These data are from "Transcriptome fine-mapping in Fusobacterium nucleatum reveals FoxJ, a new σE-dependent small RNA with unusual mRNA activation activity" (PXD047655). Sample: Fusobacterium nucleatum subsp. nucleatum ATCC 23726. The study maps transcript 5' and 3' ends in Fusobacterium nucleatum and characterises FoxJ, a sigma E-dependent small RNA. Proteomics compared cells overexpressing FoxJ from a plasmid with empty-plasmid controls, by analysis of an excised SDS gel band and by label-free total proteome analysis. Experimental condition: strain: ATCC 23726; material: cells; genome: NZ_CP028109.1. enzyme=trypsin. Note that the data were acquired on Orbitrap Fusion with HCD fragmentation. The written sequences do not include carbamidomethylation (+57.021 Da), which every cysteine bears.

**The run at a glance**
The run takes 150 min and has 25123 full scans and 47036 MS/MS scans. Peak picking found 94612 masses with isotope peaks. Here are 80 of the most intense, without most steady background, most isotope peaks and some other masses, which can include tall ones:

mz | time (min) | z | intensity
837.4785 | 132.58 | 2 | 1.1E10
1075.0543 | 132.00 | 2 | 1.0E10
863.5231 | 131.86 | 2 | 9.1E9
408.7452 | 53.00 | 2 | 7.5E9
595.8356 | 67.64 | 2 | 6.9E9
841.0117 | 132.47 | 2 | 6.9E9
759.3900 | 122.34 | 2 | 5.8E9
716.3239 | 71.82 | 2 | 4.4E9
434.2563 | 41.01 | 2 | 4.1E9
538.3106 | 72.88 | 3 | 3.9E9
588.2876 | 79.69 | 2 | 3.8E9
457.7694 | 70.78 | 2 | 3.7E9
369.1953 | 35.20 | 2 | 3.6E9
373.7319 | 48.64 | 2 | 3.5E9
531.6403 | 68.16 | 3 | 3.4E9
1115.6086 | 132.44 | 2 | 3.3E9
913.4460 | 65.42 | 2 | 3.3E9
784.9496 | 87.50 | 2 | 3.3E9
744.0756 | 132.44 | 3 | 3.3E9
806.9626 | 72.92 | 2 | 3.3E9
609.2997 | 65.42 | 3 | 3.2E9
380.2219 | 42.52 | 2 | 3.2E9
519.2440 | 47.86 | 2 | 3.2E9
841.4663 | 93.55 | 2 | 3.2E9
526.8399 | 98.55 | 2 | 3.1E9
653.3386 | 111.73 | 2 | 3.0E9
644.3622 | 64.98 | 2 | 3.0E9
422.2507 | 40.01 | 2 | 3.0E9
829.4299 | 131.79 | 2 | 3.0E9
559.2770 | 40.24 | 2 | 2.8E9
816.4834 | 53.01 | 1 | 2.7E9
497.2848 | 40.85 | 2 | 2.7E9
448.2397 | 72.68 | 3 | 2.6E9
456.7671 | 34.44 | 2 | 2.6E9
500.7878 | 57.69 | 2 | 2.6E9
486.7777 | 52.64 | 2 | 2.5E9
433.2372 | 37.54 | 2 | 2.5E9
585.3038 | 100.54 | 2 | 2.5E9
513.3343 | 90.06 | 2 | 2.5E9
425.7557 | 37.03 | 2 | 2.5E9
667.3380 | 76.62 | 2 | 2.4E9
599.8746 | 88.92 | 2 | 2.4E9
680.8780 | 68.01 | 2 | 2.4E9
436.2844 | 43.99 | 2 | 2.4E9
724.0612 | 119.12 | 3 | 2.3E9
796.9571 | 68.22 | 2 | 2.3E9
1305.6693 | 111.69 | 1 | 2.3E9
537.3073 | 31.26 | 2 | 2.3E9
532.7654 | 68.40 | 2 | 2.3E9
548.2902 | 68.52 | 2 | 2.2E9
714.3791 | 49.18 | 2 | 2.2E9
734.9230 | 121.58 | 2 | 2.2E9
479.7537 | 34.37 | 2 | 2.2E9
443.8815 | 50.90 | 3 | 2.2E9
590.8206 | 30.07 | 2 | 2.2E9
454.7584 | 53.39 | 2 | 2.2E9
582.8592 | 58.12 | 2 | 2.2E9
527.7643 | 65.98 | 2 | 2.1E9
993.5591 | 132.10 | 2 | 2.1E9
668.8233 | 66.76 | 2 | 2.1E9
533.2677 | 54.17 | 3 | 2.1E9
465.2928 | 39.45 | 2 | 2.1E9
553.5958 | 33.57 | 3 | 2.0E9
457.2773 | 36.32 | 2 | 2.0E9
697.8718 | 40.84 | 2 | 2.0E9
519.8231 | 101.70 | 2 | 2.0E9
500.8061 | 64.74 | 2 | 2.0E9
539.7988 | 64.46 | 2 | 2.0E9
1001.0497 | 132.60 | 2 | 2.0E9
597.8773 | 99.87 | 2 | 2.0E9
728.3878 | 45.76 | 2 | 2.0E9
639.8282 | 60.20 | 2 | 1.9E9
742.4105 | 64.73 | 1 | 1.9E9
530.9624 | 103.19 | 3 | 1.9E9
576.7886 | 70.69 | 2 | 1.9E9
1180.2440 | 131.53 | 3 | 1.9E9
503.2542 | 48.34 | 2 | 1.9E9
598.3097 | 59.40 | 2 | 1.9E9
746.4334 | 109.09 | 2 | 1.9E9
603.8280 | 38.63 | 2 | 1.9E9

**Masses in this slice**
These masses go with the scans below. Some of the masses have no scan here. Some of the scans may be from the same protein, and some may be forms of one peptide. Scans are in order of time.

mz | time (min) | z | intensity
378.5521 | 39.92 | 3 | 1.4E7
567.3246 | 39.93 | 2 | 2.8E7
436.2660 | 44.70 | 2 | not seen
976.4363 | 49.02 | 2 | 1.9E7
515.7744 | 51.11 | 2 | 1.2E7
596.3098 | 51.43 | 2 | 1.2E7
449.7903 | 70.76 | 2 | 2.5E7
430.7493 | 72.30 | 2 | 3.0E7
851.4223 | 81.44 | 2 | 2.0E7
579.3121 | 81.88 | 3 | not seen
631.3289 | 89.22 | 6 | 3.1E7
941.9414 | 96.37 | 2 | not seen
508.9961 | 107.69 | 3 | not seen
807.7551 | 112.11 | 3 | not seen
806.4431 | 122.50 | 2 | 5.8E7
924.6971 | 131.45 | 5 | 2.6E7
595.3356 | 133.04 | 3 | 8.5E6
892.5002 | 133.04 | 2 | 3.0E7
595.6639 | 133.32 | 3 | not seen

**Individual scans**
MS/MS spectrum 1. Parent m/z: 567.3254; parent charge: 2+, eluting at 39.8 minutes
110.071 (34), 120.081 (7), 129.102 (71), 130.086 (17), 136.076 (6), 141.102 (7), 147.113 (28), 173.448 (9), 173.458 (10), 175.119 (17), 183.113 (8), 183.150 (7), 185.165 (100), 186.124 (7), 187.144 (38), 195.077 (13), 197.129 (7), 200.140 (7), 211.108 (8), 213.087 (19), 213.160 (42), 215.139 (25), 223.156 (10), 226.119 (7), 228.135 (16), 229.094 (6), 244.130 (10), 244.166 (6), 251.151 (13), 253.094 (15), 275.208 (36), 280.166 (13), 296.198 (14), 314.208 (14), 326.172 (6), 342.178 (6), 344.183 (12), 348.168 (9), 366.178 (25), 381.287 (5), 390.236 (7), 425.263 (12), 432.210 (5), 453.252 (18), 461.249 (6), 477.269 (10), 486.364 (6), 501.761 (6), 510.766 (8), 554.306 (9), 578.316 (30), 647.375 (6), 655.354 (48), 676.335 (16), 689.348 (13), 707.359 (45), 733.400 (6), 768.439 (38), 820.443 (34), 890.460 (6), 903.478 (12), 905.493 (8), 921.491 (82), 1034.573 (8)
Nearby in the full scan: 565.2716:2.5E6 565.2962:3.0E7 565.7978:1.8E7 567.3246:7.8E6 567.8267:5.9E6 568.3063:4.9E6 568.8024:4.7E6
Matched peaks: 147.113 -> y1 +K, 275.208 -> y2 +K, 390.236 -> y3 +D, 477.269 -> y4 +S, 578.316 -> y5 +T, 707.359 -> y6 +E, 820.443 -> y7 +L, 921.491 -> y8 +T, 461.249 -> y8^2+, 1034.573 -> y9 +L, 213.160 -> b2 +VL, 314.208 -> b3 +T, 129.102 -> y1-H2O, 130.086 -> y1-NH3, 689.348 -> y6-H2O, 903.478 -> y8-H2O, 296.198 -> b3-H2O, 185.165 -> a2, 187.144 -> int. LT-CO, 197.129 -> int. LT-H2O, 215.139 -> int. LT, 244.130 -> int. DK, 326.172 -> int. TLE-H2O, 344.183 -> int. TLE, 432.210 -> int. TSDK
Sequences that fit:
* VLTLETSDKK - 0.99
Protein: DUF2207 domain-containing protein (HMPREF0397_0905, D5RCH0)

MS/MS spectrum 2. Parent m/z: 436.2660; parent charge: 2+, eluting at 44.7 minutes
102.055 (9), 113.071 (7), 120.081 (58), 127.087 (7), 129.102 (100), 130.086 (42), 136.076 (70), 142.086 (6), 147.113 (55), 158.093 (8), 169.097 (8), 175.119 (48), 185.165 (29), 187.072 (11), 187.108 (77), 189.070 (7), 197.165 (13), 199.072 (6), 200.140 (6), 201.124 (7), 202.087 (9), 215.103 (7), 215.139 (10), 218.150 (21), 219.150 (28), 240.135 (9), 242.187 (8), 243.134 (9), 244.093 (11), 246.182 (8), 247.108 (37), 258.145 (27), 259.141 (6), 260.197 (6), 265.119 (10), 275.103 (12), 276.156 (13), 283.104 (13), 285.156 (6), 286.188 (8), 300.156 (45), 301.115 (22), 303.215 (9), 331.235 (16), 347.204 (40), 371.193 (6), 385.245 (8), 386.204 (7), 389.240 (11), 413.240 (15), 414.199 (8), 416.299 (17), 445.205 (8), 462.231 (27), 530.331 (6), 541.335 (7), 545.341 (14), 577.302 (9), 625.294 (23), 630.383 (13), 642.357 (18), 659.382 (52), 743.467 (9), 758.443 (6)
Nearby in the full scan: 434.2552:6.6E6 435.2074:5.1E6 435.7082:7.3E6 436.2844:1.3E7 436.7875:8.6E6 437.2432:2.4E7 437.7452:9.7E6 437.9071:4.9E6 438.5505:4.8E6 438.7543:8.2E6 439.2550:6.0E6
Matched peaks: 147.113 -> y1 +K, 246.182 -> y2 +V, 530.331 -> y5 +GNL, 758.443 -> y7 +VE, 129.102 -> y1-H2O, 130.086 -> y1-NH3, 185.165 -> a2, 102.055 -> imm. E
Sequences that fit:
* IVEGNLVK - 0.90
Protein: LD-carboxypeptidase (mccF, D5RES6)

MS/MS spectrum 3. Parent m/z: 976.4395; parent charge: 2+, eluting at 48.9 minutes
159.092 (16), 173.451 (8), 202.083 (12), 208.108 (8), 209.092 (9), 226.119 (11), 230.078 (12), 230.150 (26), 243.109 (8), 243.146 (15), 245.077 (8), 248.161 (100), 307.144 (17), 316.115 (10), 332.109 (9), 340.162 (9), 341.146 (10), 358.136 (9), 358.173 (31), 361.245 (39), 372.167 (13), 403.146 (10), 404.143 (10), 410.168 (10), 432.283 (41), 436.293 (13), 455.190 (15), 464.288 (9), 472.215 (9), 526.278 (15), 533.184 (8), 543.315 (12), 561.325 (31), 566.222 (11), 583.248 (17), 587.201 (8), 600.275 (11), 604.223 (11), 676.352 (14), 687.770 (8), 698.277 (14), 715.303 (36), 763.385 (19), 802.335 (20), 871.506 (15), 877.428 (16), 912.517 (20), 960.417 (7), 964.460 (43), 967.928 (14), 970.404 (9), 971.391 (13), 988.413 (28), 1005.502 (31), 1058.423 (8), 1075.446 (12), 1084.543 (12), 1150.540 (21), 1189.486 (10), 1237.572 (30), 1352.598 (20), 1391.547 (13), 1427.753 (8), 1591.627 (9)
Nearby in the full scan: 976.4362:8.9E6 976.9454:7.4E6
Matched peaks: 248.161 -> y2 +TK, 361.245 -> y3 +L, 432.283 -> y4 +A, 561.325 -> y5 +E, 676.352 -> y6 +D, 763.385 -> y7 +S, 877.428 -> y8 +N, 964.460 -> y9 +S, 1150.540 -> y10 +W, 1237.572 -> y11 +S, 1352.598 -> y12 +D, 243.146 -> b2 +KN, 358.173 -> b3 +D, 472.215 -> b4 +N, 600.275 -> b5 +Q, 715.303 -> b6 +D, 802.335 -> b7 +S, 988.413 -> b8 +W, 1075.446 -> b9 +S, 1189.486 -> b10 +N, 1391.547 -> b12 +SD, 1591.627 -> b14 +EA, 230.150 -> y2-H2O, 543.315 -> y5-H2O, 226.119 -> b2-NH3, 340.162 -> b3-H2O, 341.146 -> b3-NH3, 455.190 -> b4-NH3, 583.248 -> b5-NH3, 698.277 -> b6-NH3, 970.404 -> b8-H2O, 971.391 -> b8-NH3, 1058.423 -> b9-NH3, 687.770 -> b12-NH3^2+, 960.417 -> a8, 967.928 -> parent-NH3^2+, 202.083 -> int. SN, 230.078 -> int. ND, 243.109 -> int. NQ, 245.077 -> int. DE, 316.115 -> int. DEA, 332.109 -> int. SDE, 358.136 -> int. DNQ, 403.146 -> int. SDEA, 404.143 -> int. SNSD, 159.092 -> imm. W
Sequences that fit:
* KNDNQDSWSNSDEALTK - 0.99
Protein: Uncharacterized protein (HMPREF0397_0072, D5RA37)

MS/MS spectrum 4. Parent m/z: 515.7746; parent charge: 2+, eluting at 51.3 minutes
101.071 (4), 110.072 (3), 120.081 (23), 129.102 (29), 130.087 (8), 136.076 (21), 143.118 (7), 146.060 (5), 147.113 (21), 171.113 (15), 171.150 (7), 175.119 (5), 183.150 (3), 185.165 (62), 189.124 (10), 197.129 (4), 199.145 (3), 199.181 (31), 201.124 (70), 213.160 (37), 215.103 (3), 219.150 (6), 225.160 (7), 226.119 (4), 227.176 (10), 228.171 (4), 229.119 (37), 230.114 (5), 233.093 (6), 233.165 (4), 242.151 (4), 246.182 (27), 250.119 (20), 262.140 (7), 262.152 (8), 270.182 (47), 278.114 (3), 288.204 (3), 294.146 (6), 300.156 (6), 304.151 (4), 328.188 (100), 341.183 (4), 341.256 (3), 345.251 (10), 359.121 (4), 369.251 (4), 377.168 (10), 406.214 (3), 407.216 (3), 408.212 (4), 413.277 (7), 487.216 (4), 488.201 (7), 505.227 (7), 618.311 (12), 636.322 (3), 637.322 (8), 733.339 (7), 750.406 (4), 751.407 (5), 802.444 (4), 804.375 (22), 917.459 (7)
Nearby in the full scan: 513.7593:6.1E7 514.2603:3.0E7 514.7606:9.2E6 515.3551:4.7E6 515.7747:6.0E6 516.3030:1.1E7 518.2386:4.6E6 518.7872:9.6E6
Matched peaks: 147.113 -> y1 +K, 262.140 -> y2 +D, 377.168 -> y3 +D, 505.227 -> y4 +Q, 618.311 -> y5 +I, 733.339 -> y6 +D, 804.375 -> y7 +A, 917.459 -> y8 +L, 227.176 -> b2 +IL, 129.102 -> y1-H2O, 130.087 -> y1-NH3, 487.216 -> y4-H2O, 488.201 -> y4-NH3, 751.407 -> b7-H2O, 199.181 -> a2, 101.071 -> imm. Q
Sequences that fit:
* ILADIQDDK - 0.99
Protein: Addiction module toxin, RelE/StbE family (HMPREF0397_0748, D5RC13)

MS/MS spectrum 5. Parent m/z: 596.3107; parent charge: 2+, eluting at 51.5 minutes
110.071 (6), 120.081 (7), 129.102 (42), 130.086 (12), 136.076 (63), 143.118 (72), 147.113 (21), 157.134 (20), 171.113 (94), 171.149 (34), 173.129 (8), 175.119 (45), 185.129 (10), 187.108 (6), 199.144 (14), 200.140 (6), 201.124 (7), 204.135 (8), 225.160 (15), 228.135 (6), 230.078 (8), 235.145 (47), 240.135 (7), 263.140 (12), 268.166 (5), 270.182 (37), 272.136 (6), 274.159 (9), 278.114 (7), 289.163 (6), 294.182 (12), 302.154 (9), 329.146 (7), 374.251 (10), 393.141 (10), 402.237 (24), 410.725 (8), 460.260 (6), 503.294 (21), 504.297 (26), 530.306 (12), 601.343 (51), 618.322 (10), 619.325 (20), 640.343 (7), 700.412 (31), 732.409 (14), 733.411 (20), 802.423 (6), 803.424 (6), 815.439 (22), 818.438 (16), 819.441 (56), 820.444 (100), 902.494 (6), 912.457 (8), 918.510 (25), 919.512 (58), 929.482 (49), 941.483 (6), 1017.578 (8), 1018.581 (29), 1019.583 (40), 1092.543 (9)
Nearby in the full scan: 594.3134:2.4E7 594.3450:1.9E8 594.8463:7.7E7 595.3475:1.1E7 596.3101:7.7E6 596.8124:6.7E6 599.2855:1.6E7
Matched peaks: 175.119 -> y1 +R, 289.163 -> y2 +N, 530.306 -> y4 +QL, 601.343 -> y5 +A, 700.412 -> y6 +V, 815.439 -> y7 +D, 929.482 -> y8 +N, 1092.543 -> y9 +Y, 263.140 -> b2 +VY, 272.136 -> y2-NH3, 912.457 -> y8-NH3, 235.145 -> a2, 329.146 -> int. NDV, 393.141 -> int. YND, 136.076 -> imm. Y
Sequences that fit:
* VYNDVAQLNR - 0.99
Protein: DUF2207 domain-containing protein (HMPREF0397_0905, D5RCH0)

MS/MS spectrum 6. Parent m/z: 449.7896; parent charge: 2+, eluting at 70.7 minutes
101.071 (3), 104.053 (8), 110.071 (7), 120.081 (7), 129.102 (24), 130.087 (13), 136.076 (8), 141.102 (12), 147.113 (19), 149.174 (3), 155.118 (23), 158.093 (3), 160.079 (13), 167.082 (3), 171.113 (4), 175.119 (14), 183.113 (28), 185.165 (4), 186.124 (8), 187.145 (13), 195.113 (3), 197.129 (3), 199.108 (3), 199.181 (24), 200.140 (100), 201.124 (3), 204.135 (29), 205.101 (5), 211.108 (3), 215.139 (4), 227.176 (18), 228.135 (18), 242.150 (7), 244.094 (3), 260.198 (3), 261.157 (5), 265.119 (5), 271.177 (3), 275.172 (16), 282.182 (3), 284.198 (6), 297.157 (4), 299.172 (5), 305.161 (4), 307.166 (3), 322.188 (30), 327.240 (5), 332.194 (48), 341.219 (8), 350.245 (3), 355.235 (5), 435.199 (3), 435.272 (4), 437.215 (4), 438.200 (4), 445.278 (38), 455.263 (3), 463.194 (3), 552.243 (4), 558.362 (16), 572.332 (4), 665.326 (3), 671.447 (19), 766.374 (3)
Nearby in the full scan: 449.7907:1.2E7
Matched peaks: 147.113 -> y1 +K, 204.135 -> y2 +G, 275.172 -> y3 +A, 332.194 -> y4 +G, 445.278 -> y5 +I, 558.362 -> y6 +I, 671.447 -> y7 +L, 228.135 -> b2 +NI, 341.219 -> b3 +L, 129.102 -> y1-H2O, 130.087 -> y1-NH3, 186.124 -> y2-H2O, 211.108 -> b2-NH3, 200.140 -> a2, 171.113 -> int. IG, 199.181 -> int. IL-CO, 227.176 -> int. IL, 242.150 -> int. IGA, 284.198 -> int. IIG, 299.172 -> int. IGAG, 355.235 -> int. IIGA
Sequences that fit:
* NILIIGAGK - 0.99
Protein: precorrin-2 dehydrogenase (HMPREF0397_2067, D5RFT2)

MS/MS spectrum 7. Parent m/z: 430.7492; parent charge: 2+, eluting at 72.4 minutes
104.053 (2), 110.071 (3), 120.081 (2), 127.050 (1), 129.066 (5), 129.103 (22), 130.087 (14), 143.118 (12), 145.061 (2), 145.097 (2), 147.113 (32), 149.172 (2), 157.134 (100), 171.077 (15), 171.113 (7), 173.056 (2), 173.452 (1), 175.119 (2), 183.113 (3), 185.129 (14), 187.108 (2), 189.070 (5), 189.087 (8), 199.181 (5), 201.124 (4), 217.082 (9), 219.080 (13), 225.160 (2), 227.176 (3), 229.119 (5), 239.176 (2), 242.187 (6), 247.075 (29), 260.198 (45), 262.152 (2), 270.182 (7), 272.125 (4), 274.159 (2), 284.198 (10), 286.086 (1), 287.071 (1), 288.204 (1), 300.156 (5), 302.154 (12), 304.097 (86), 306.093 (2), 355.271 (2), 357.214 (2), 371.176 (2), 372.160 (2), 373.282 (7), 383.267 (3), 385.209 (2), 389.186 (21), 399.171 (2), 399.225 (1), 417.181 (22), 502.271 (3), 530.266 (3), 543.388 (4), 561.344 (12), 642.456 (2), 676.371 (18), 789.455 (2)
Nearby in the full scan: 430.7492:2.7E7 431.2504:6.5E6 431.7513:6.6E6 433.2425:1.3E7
Matched peaks: 147.113 -> y1 +K, 260.198 -> y2 +I, 373.282 -> y3 +I, 561.344 -> y5 +MG, 676.371 -> y6 +D, 789.455 -> y7 +L, 185.129 -> b2 +AL, 300.156 -> b3 +D, 129.103 -> y1-H2O, 130.087 -> y1-NH3, 242.187 -> y2-H2O, 355.271 -> y3-H2O, 157.134 -> a2, 143.118 -> int. GI-CO, 171.113 -> int. GI, 189.070 -> int. MG, 199.181 -> int. II-CO, 201.124 -> int. LD-CO, 219.080 -> int. DM-CO, 227.176 -> int. II, 229.119 -> int. LD, 247.075 -> int. DM, 284.198 -> int. GII, 302.154 -> int. MGI, 304.097 -> int. DMG, 417.181 -> int. LDMG, 104.053 -> imm. M
Sequences that fit:
* ALDMGIIK - 0.99
Protein: DUF2207 domain-containing protein (HMPREF0397_0905, D5RCH0)

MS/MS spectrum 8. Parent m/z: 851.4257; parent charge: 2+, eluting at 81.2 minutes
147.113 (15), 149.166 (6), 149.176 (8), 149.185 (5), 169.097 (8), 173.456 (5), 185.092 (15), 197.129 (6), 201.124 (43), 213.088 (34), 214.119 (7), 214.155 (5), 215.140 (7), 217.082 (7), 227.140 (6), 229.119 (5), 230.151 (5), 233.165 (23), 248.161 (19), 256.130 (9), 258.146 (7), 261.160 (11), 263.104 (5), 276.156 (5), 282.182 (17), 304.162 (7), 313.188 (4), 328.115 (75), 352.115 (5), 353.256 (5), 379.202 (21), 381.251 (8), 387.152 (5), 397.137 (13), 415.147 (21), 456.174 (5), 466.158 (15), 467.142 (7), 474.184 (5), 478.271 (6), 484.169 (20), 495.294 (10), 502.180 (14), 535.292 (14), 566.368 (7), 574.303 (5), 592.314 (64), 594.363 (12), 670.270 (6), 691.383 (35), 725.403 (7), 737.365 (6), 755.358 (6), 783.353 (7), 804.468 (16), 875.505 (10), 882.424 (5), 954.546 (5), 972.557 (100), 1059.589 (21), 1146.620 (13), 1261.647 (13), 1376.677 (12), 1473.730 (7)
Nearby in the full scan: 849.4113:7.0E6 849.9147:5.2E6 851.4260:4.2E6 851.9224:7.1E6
Matched peaks: 147.113 -> y1 +K, 248.161 -> y2 +T, 379.202 -> y3 +M, 478.271 -> y4 +V, 535.292 -> y5 +G, 592.314 -> y6 +G, 691.383 -> y7 +V, 804.468 -> y8 +L, 875.505 -> y9 +A, 972.557 -> y10 +P, 1059.589 -> y11 +S, 1146.620 -> y12 +S, 1261.647 -> y13 +D, 1376.677 -> y14 +D, 1473.730 -> y15 +P, 737.365 -> y15^2+, 229.119 -> b2 +DL, 230.151 -> y2-H2O, 574.303 -> y6-H2O, 954.546 -> y10-H2O, 201.124 -> a2, 169.097 -> int. PA, 185.092 -> int. SP, 213.088 -> int. PD, 214.119 -> int. VGG, 256.130 -> int. SPA, 282.182 -> int. PAL, 313.188 -> int. VGGV, 328.115 -> int. PDD, 381.251 -> int. PALV, 387.152 -> int. DSSP, 415.147 -> int. PDDS, 495.294 -> int. PALVGG, 502.180 -> int. PDDSS
Sequences that fit:
* DLPDDSSPALVGGVMTK - 0.99
Protein: DUF2207 domain-containing protein (HMPREF0397_0905, D5RCH0)

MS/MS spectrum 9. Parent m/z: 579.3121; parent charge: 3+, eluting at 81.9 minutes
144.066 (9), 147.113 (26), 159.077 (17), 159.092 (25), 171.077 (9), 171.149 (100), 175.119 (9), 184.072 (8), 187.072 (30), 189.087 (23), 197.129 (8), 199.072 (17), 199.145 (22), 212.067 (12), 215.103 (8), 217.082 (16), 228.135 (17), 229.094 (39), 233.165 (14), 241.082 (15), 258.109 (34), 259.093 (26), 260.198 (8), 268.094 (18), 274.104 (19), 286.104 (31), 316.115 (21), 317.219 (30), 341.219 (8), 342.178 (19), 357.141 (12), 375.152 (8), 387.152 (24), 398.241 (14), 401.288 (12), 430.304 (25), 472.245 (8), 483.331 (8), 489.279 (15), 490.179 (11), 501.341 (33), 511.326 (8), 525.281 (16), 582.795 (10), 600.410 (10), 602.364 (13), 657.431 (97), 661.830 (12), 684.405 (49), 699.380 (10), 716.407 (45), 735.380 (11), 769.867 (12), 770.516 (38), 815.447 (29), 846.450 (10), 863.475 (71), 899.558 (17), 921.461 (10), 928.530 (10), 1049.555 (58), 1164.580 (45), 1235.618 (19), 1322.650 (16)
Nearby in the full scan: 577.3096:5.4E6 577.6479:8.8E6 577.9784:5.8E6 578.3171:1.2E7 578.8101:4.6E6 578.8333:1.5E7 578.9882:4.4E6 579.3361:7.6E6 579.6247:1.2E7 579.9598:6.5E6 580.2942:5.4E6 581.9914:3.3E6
Matched peaks: none made
Sequences that fit: no peptide assigned
Seems to contain ions of: AGEEIGVALGIK (2+), giving 147.113 -> y1, 258.109 -> b3, 260.198 -> y2, 317.219 -> y3, 387.152 -> b4, 430.304 -> y4, 501.341 -> y5, 600.410 -> y6, 657.431 -> y7, 770.516 -> y8, 899.558 -> y9

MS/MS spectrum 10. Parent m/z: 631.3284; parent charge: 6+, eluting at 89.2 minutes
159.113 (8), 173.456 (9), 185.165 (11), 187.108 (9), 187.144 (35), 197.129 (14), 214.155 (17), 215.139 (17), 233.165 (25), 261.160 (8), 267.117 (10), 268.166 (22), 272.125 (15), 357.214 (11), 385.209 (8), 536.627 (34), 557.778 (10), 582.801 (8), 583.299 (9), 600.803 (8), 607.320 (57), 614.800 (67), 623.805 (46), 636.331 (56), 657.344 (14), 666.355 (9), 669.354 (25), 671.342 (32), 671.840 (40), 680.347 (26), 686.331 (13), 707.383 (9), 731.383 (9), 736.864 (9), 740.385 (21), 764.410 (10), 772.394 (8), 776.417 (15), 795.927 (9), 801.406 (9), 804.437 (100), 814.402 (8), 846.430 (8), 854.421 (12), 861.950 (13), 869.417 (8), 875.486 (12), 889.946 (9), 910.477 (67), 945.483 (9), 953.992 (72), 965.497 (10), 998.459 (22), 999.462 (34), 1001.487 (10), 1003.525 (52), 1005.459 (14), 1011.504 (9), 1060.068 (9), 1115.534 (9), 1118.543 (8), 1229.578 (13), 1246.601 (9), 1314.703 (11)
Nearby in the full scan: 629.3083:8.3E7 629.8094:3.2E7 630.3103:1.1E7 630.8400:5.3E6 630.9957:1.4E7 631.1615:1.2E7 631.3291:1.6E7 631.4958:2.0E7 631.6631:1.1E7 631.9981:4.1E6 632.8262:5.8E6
Matched peaks: none made
Sequences that fit: unassigned

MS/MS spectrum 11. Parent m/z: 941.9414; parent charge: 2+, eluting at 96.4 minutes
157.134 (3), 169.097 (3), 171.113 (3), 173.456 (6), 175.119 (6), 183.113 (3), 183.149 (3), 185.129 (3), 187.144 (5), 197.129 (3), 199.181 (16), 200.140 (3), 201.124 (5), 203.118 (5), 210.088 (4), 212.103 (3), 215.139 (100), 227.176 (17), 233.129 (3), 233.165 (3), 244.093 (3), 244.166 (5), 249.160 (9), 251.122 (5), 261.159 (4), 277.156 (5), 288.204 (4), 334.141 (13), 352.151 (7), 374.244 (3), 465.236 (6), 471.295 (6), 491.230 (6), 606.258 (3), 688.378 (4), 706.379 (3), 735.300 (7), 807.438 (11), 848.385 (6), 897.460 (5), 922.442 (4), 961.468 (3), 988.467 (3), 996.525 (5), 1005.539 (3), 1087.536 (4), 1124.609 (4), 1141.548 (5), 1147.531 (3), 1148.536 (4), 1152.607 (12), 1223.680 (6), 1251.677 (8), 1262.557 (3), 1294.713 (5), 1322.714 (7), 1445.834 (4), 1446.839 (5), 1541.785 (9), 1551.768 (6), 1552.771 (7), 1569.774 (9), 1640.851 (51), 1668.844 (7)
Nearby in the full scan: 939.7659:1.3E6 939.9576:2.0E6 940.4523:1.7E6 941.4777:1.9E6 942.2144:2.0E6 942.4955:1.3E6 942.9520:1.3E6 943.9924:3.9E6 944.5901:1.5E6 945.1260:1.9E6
Matched peaks: none made
Sequences that fit: no peptide assigned

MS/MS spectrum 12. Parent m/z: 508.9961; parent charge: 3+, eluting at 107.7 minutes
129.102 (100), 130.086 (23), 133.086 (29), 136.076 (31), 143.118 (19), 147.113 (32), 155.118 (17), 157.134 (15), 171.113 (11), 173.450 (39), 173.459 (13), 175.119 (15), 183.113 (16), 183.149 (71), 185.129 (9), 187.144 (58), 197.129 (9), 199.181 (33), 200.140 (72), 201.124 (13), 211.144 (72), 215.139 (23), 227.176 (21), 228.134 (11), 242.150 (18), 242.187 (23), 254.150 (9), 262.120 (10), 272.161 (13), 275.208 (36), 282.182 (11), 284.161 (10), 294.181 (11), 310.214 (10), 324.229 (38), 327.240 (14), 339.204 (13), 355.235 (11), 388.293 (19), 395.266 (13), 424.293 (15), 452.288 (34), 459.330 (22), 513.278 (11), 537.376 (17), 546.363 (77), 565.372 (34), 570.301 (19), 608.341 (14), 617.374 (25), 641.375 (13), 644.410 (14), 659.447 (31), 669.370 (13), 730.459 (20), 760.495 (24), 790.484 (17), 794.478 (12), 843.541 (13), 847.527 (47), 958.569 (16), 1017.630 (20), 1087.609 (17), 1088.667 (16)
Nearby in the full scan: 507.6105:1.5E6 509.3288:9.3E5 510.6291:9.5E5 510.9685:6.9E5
Matched peaks: 147.113 -> y1 +K, 275.208 -> y2 +K, 388.293 -> y3 +L, 459.330 -> y4 +A, 546.363 -> y5 +S, 659.447 -> y6 +L, 760.495 -> y7 +T, 847.527 -> y8 +S, 1017.630 -> y10 +GI, 1088.667 -> y11 +A, 211.144 -> b2 +LP, 324.229 -> b3 +L, 565.372 -> b6 +LAG, 129.102 -> y1-H2O, 130.086 -> y1-NH3, 183.149 -> a2, 537.376 -> a6, 242.150 -> int. LAG, 254.150 -> int. LSA-H2O, 272.161 -> int. LSA, 355.235 -> int. LLAG, 395.266 -> int. PLLA, 452.288 -> int. PLLAG
Sequences that fit:
* LPLLAGISTLSALKK - 0.99
Protein: Biotin--[acetyl-CoA-carboxylase] ligase (birA, D5REZ3)

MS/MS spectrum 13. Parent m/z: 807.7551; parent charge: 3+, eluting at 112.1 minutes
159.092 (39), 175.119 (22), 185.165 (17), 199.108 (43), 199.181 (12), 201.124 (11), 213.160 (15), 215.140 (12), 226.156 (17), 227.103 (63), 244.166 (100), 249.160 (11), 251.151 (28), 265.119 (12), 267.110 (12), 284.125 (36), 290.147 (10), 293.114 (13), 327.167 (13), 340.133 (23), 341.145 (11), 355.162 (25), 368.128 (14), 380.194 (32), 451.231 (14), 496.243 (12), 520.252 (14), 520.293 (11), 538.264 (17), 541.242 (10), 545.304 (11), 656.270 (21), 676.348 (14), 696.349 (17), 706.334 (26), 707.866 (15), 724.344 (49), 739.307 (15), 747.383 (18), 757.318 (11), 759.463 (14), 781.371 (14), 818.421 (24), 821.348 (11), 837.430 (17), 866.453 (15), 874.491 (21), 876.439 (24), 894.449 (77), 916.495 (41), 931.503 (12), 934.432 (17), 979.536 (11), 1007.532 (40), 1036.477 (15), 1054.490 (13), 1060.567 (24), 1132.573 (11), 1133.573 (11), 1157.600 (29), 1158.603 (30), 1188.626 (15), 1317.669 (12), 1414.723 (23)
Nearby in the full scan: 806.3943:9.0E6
Matched peaks: 244.166 -> y2 +PK, 759.463 -> y7, 874.491 -> y8 +D, 1060.567 -> y9 +W, 1188.626 -> y11 +GA, 1317.669 -> y12 +E, 1414.723 -> y13 +P, 707.866 -> y13^2+, 251.151 -> b2 +IH, 380.194 -> b3 +E, 451.231 -> b4 +A, 538.264 -> b5 +S, 724.344 -> b6 +W, 837.430 -> b7 +I, 894.449 -> b8 +G, 1007.532 -> b9 +L, 226.156 -> y2-H2O, 520.252 -> b5-H2O, 706.334 -> b6-H2O, 876.439 -> b8-H2O, 696.349 -> a6, 866.453 -> a8, 979.536 -> a9, 199.108 -> int. PE-CO, 201.124 -> int. TV, 215.140 -> int. TI, 227.103 -> int. PE, 267.110 -> int. HE, 284.125 -> int. PEG, 355.162 -> int. PEGA, 541.242 -> int. PEGAW, 656.270 -> int. PEGAWD, 159.092 -> imm. W
Sequences that fit:
* IHEASWIGLPEGAWDTITTVPK - 0.99
Protein: Putative permease (pyrP, D5REC8)

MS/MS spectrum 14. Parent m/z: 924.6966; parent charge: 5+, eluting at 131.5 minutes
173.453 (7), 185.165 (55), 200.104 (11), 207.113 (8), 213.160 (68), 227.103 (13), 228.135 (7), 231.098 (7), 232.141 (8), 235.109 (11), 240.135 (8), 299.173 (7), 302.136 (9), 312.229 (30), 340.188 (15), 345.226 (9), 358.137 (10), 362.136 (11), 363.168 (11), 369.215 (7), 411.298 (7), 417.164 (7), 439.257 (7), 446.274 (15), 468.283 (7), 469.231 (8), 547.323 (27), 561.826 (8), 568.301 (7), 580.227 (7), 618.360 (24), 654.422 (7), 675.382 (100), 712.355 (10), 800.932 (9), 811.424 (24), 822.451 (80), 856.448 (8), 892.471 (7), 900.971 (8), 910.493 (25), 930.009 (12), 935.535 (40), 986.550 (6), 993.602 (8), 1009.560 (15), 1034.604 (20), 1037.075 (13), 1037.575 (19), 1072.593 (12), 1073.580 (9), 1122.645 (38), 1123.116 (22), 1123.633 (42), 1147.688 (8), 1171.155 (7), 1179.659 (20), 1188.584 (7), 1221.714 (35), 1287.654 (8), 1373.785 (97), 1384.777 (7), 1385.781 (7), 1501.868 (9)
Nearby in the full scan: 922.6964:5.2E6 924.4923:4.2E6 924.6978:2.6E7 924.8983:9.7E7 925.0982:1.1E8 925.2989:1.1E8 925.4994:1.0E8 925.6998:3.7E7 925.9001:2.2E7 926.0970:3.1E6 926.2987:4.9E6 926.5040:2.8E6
Matched peaks: none made
Sequences that fit: no reliable match

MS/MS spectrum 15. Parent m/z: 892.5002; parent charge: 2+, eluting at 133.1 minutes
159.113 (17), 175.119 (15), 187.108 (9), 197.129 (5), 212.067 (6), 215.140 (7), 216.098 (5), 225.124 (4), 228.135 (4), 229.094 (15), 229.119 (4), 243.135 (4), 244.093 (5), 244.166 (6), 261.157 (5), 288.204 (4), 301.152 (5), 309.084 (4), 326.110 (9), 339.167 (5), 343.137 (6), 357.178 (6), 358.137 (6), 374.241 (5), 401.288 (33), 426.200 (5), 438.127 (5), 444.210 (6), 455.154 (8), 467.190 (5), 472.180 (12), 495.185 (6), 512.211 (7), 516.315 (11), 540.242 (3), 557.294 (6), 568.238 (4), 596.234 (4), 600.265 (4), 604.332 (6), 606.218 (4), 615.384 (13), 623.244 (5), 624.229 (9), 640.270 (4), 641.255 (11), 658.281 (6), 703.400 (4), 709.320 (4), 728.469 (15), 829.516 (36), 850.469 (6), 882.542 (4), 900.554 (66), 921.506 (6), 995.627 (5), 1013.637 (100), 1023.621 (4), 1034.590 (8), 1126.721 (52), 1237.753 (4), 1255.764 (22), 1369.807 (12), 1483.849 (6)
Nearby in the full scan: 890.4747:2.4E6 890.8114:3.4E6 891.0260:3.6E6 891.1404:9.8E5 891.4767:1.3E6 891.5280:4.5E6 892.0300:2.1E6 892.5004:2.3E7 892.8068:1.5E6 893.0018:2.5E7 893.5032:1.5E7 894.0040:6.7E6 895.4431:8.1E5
Matched peaks: 175.119 -> y1 +R, 288.204 -> y2 +I, 401.288 -> y3 +L, 516.315 -> y4 +D, 615.384 -> y5 +V, 728.469 -> y6 +I, 829.516 -> y7 +T, 900.554 -> y8 +A, 1013.637 -> y9 +L, 1126.721 -> y10 +I, 1255.764 -> y11 +E, 1369.807 -> y12 +N, 1483.849 -> y13 +N, 187.108 -> b2 +SV, 301.152 -> b3 +N, 658.281 -> b6 +NNE, 882.542 -> y8-H2O, 995.627 -> y9-H2O, 1237.753 -> y11-H2O, 512.211 -> b5-NH3, 640.270 -> b6-H2O, 641.255 -> b6-NH3, 159.113 -> a2, 197.129 -> int. TI-H2O, 215.140 -> int. TI, 216.098 -> int. NE-CO, 225.124 -> int. EI-H2O, 229.094 -> int. NN, 229.119 -> int. DL, 243.135 -> int. EI, 244.093 -> int. NE, 339.167 -> int. NEI-H2O, 343.137 -> int. NNN, 357.178 -> int. NEI, 358.137 -> int. NNE, 472.180 -> int. NNNE
Sequences that fit:
* SVNNNEILATIVDLIR - 0.99
Protein: DUF2207 domain-containing protein (HMPREF0397_0905, D5RCH0)

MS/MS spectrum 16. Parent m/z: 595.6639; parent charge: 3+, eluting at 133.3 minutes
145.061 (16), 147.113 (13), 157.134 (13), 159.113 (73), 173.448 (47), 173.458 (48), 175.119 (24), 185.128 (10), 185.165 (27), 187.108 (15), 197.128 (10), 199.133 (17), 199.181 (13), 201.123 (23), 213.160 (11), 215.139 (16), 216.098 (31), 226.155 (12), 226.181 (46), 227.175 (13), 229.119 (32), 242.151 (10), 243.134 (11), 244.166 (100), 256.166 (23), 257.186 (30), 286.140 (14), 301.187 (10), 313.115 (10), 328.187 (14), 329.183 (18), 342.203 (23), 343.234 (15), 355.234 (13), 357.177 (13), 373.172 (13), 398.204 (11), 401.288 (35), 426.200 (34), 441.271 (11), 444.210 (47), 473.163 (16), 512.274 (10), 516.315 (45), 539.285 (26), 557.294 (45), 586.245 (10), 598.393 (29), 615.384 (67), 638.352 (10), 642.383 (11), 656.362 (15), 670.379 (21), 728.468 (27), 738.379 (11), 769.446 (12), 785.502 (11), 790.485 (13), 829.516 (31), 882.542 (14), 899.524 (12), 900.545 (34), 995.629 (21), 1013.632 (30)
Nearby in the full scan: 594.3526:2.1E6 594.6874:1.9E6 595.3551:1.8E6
Matched peaks: 175.119 -> y1 +R, 401.288 -> y3 +LI, 516.315 -> y4 +D, 615.384 -> y5 +V, 728.468 -> y6 +I, 829.516 -> y7 +T, 900.545 -> y8 +A, 1013.632 -> y9 +L, 187.108 -> b2 +SV, 882.542 -> y8-H2O, 995.629 -> y9-H2O, 159.113 -> a2, 328.187 -> int. IVD, 342.203 -> int. DLI, 357.177 -> int. NEI, 441.271 -> int. IVDL, 473.163 -> int. NDNE
Sequences that fit:
* SVNDNEILATIVDLIR - 0.99
Protein: DUF2207 domain-containing protein (HMPREF0397_0905, D5RCH0) (or a close relative)
Probably mixed in: SGAIDLIVIDSVAALVPK (3+), giving 145.061 -> b2, 147.113 -> y1, 216.098 -> b3, 244.166 -> y2, 329.183 -> b4, 343.234 -> y3, 444.210 -> b5, 557.294 -> b6, 598.393 -> y6, 670.379 -> b7, 769.446 -> b8, 899.524 -> y9

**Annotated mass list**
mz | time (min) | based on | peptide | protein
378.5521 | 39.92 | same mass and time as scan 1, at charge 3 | VLTLETSDKK | DUF2207 domain-containing protein (D5RCH0)
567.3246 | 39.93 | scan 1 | VLTLETSDKK | DUF2207 domain-containing protein (D5RCH0)
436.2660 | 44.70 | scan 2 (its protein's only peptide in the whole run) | IVEGNLVK | mccF (rests on one peptide)
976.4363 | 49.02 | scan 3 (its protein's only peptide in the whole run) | KNDNQDSWSNSDEALTK | Uncharacterized protein (D5RA37) (rests on one peptide)
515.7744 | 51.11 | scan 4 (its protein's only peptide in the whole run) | ILADIQDDK | Addiction module toxin, RelE/StbE family (D5RC13) (rests on one peptide)
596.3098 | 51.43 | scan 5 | VYNDVAQLNR | DUF2207 domain-containing protein (D5RCH0)
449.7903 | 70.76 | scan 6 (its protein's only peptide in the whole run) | NILIIGAGK | precorrin-2 dehydrogenase (D5RFT2) (rests on one peptide)
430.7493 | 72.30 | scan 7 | ALDMGIIK | DUF2207 domain-containing protein (D5RCH0)
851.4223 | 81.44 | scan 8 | DLPDDSSPALVGGVMTK | DUF2207 domain-containing protein (D5RCH0)
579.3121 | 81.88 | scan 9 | no label | -
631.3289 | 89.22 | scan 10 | no label | -
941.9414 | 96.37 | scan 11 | no label | -
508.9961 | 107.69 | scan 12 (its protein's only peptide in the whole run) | LPLLAGISTLSALKK | birA (rests on one peptide)
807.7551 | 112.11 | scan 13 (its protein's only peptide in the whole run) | IHEASWIGLPEGAWDTITTVPK | pyrP (rests on one peptide)
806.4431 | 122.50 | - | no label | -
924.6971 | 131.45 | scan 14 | no label | -
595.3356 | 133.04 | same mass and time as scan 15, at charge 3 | SVNNNEILATIVDLIR | DUF2207 domain-containing protein (D5RCH0)
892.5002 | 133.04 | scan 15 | SVNNNEILATIVDLIR | DUF2207 domain-containing protein (D5RCH0)
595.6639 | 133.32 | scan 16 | SVNDNEILATIVDLIR | DUF2207 domain-containing protein (D5RCH0) (or a close relative)

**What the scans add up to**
- Scans 1, 5, 7, 8, 15 and 16: 6 peptides of DUF2207 domain-containing protein (HMPREF0397_0905, D5RCH0). These scans cover residues 131-140, 301-333, 336-345 and 527-534 of its 606 residues. 1 of the peptides could also come from a close relative.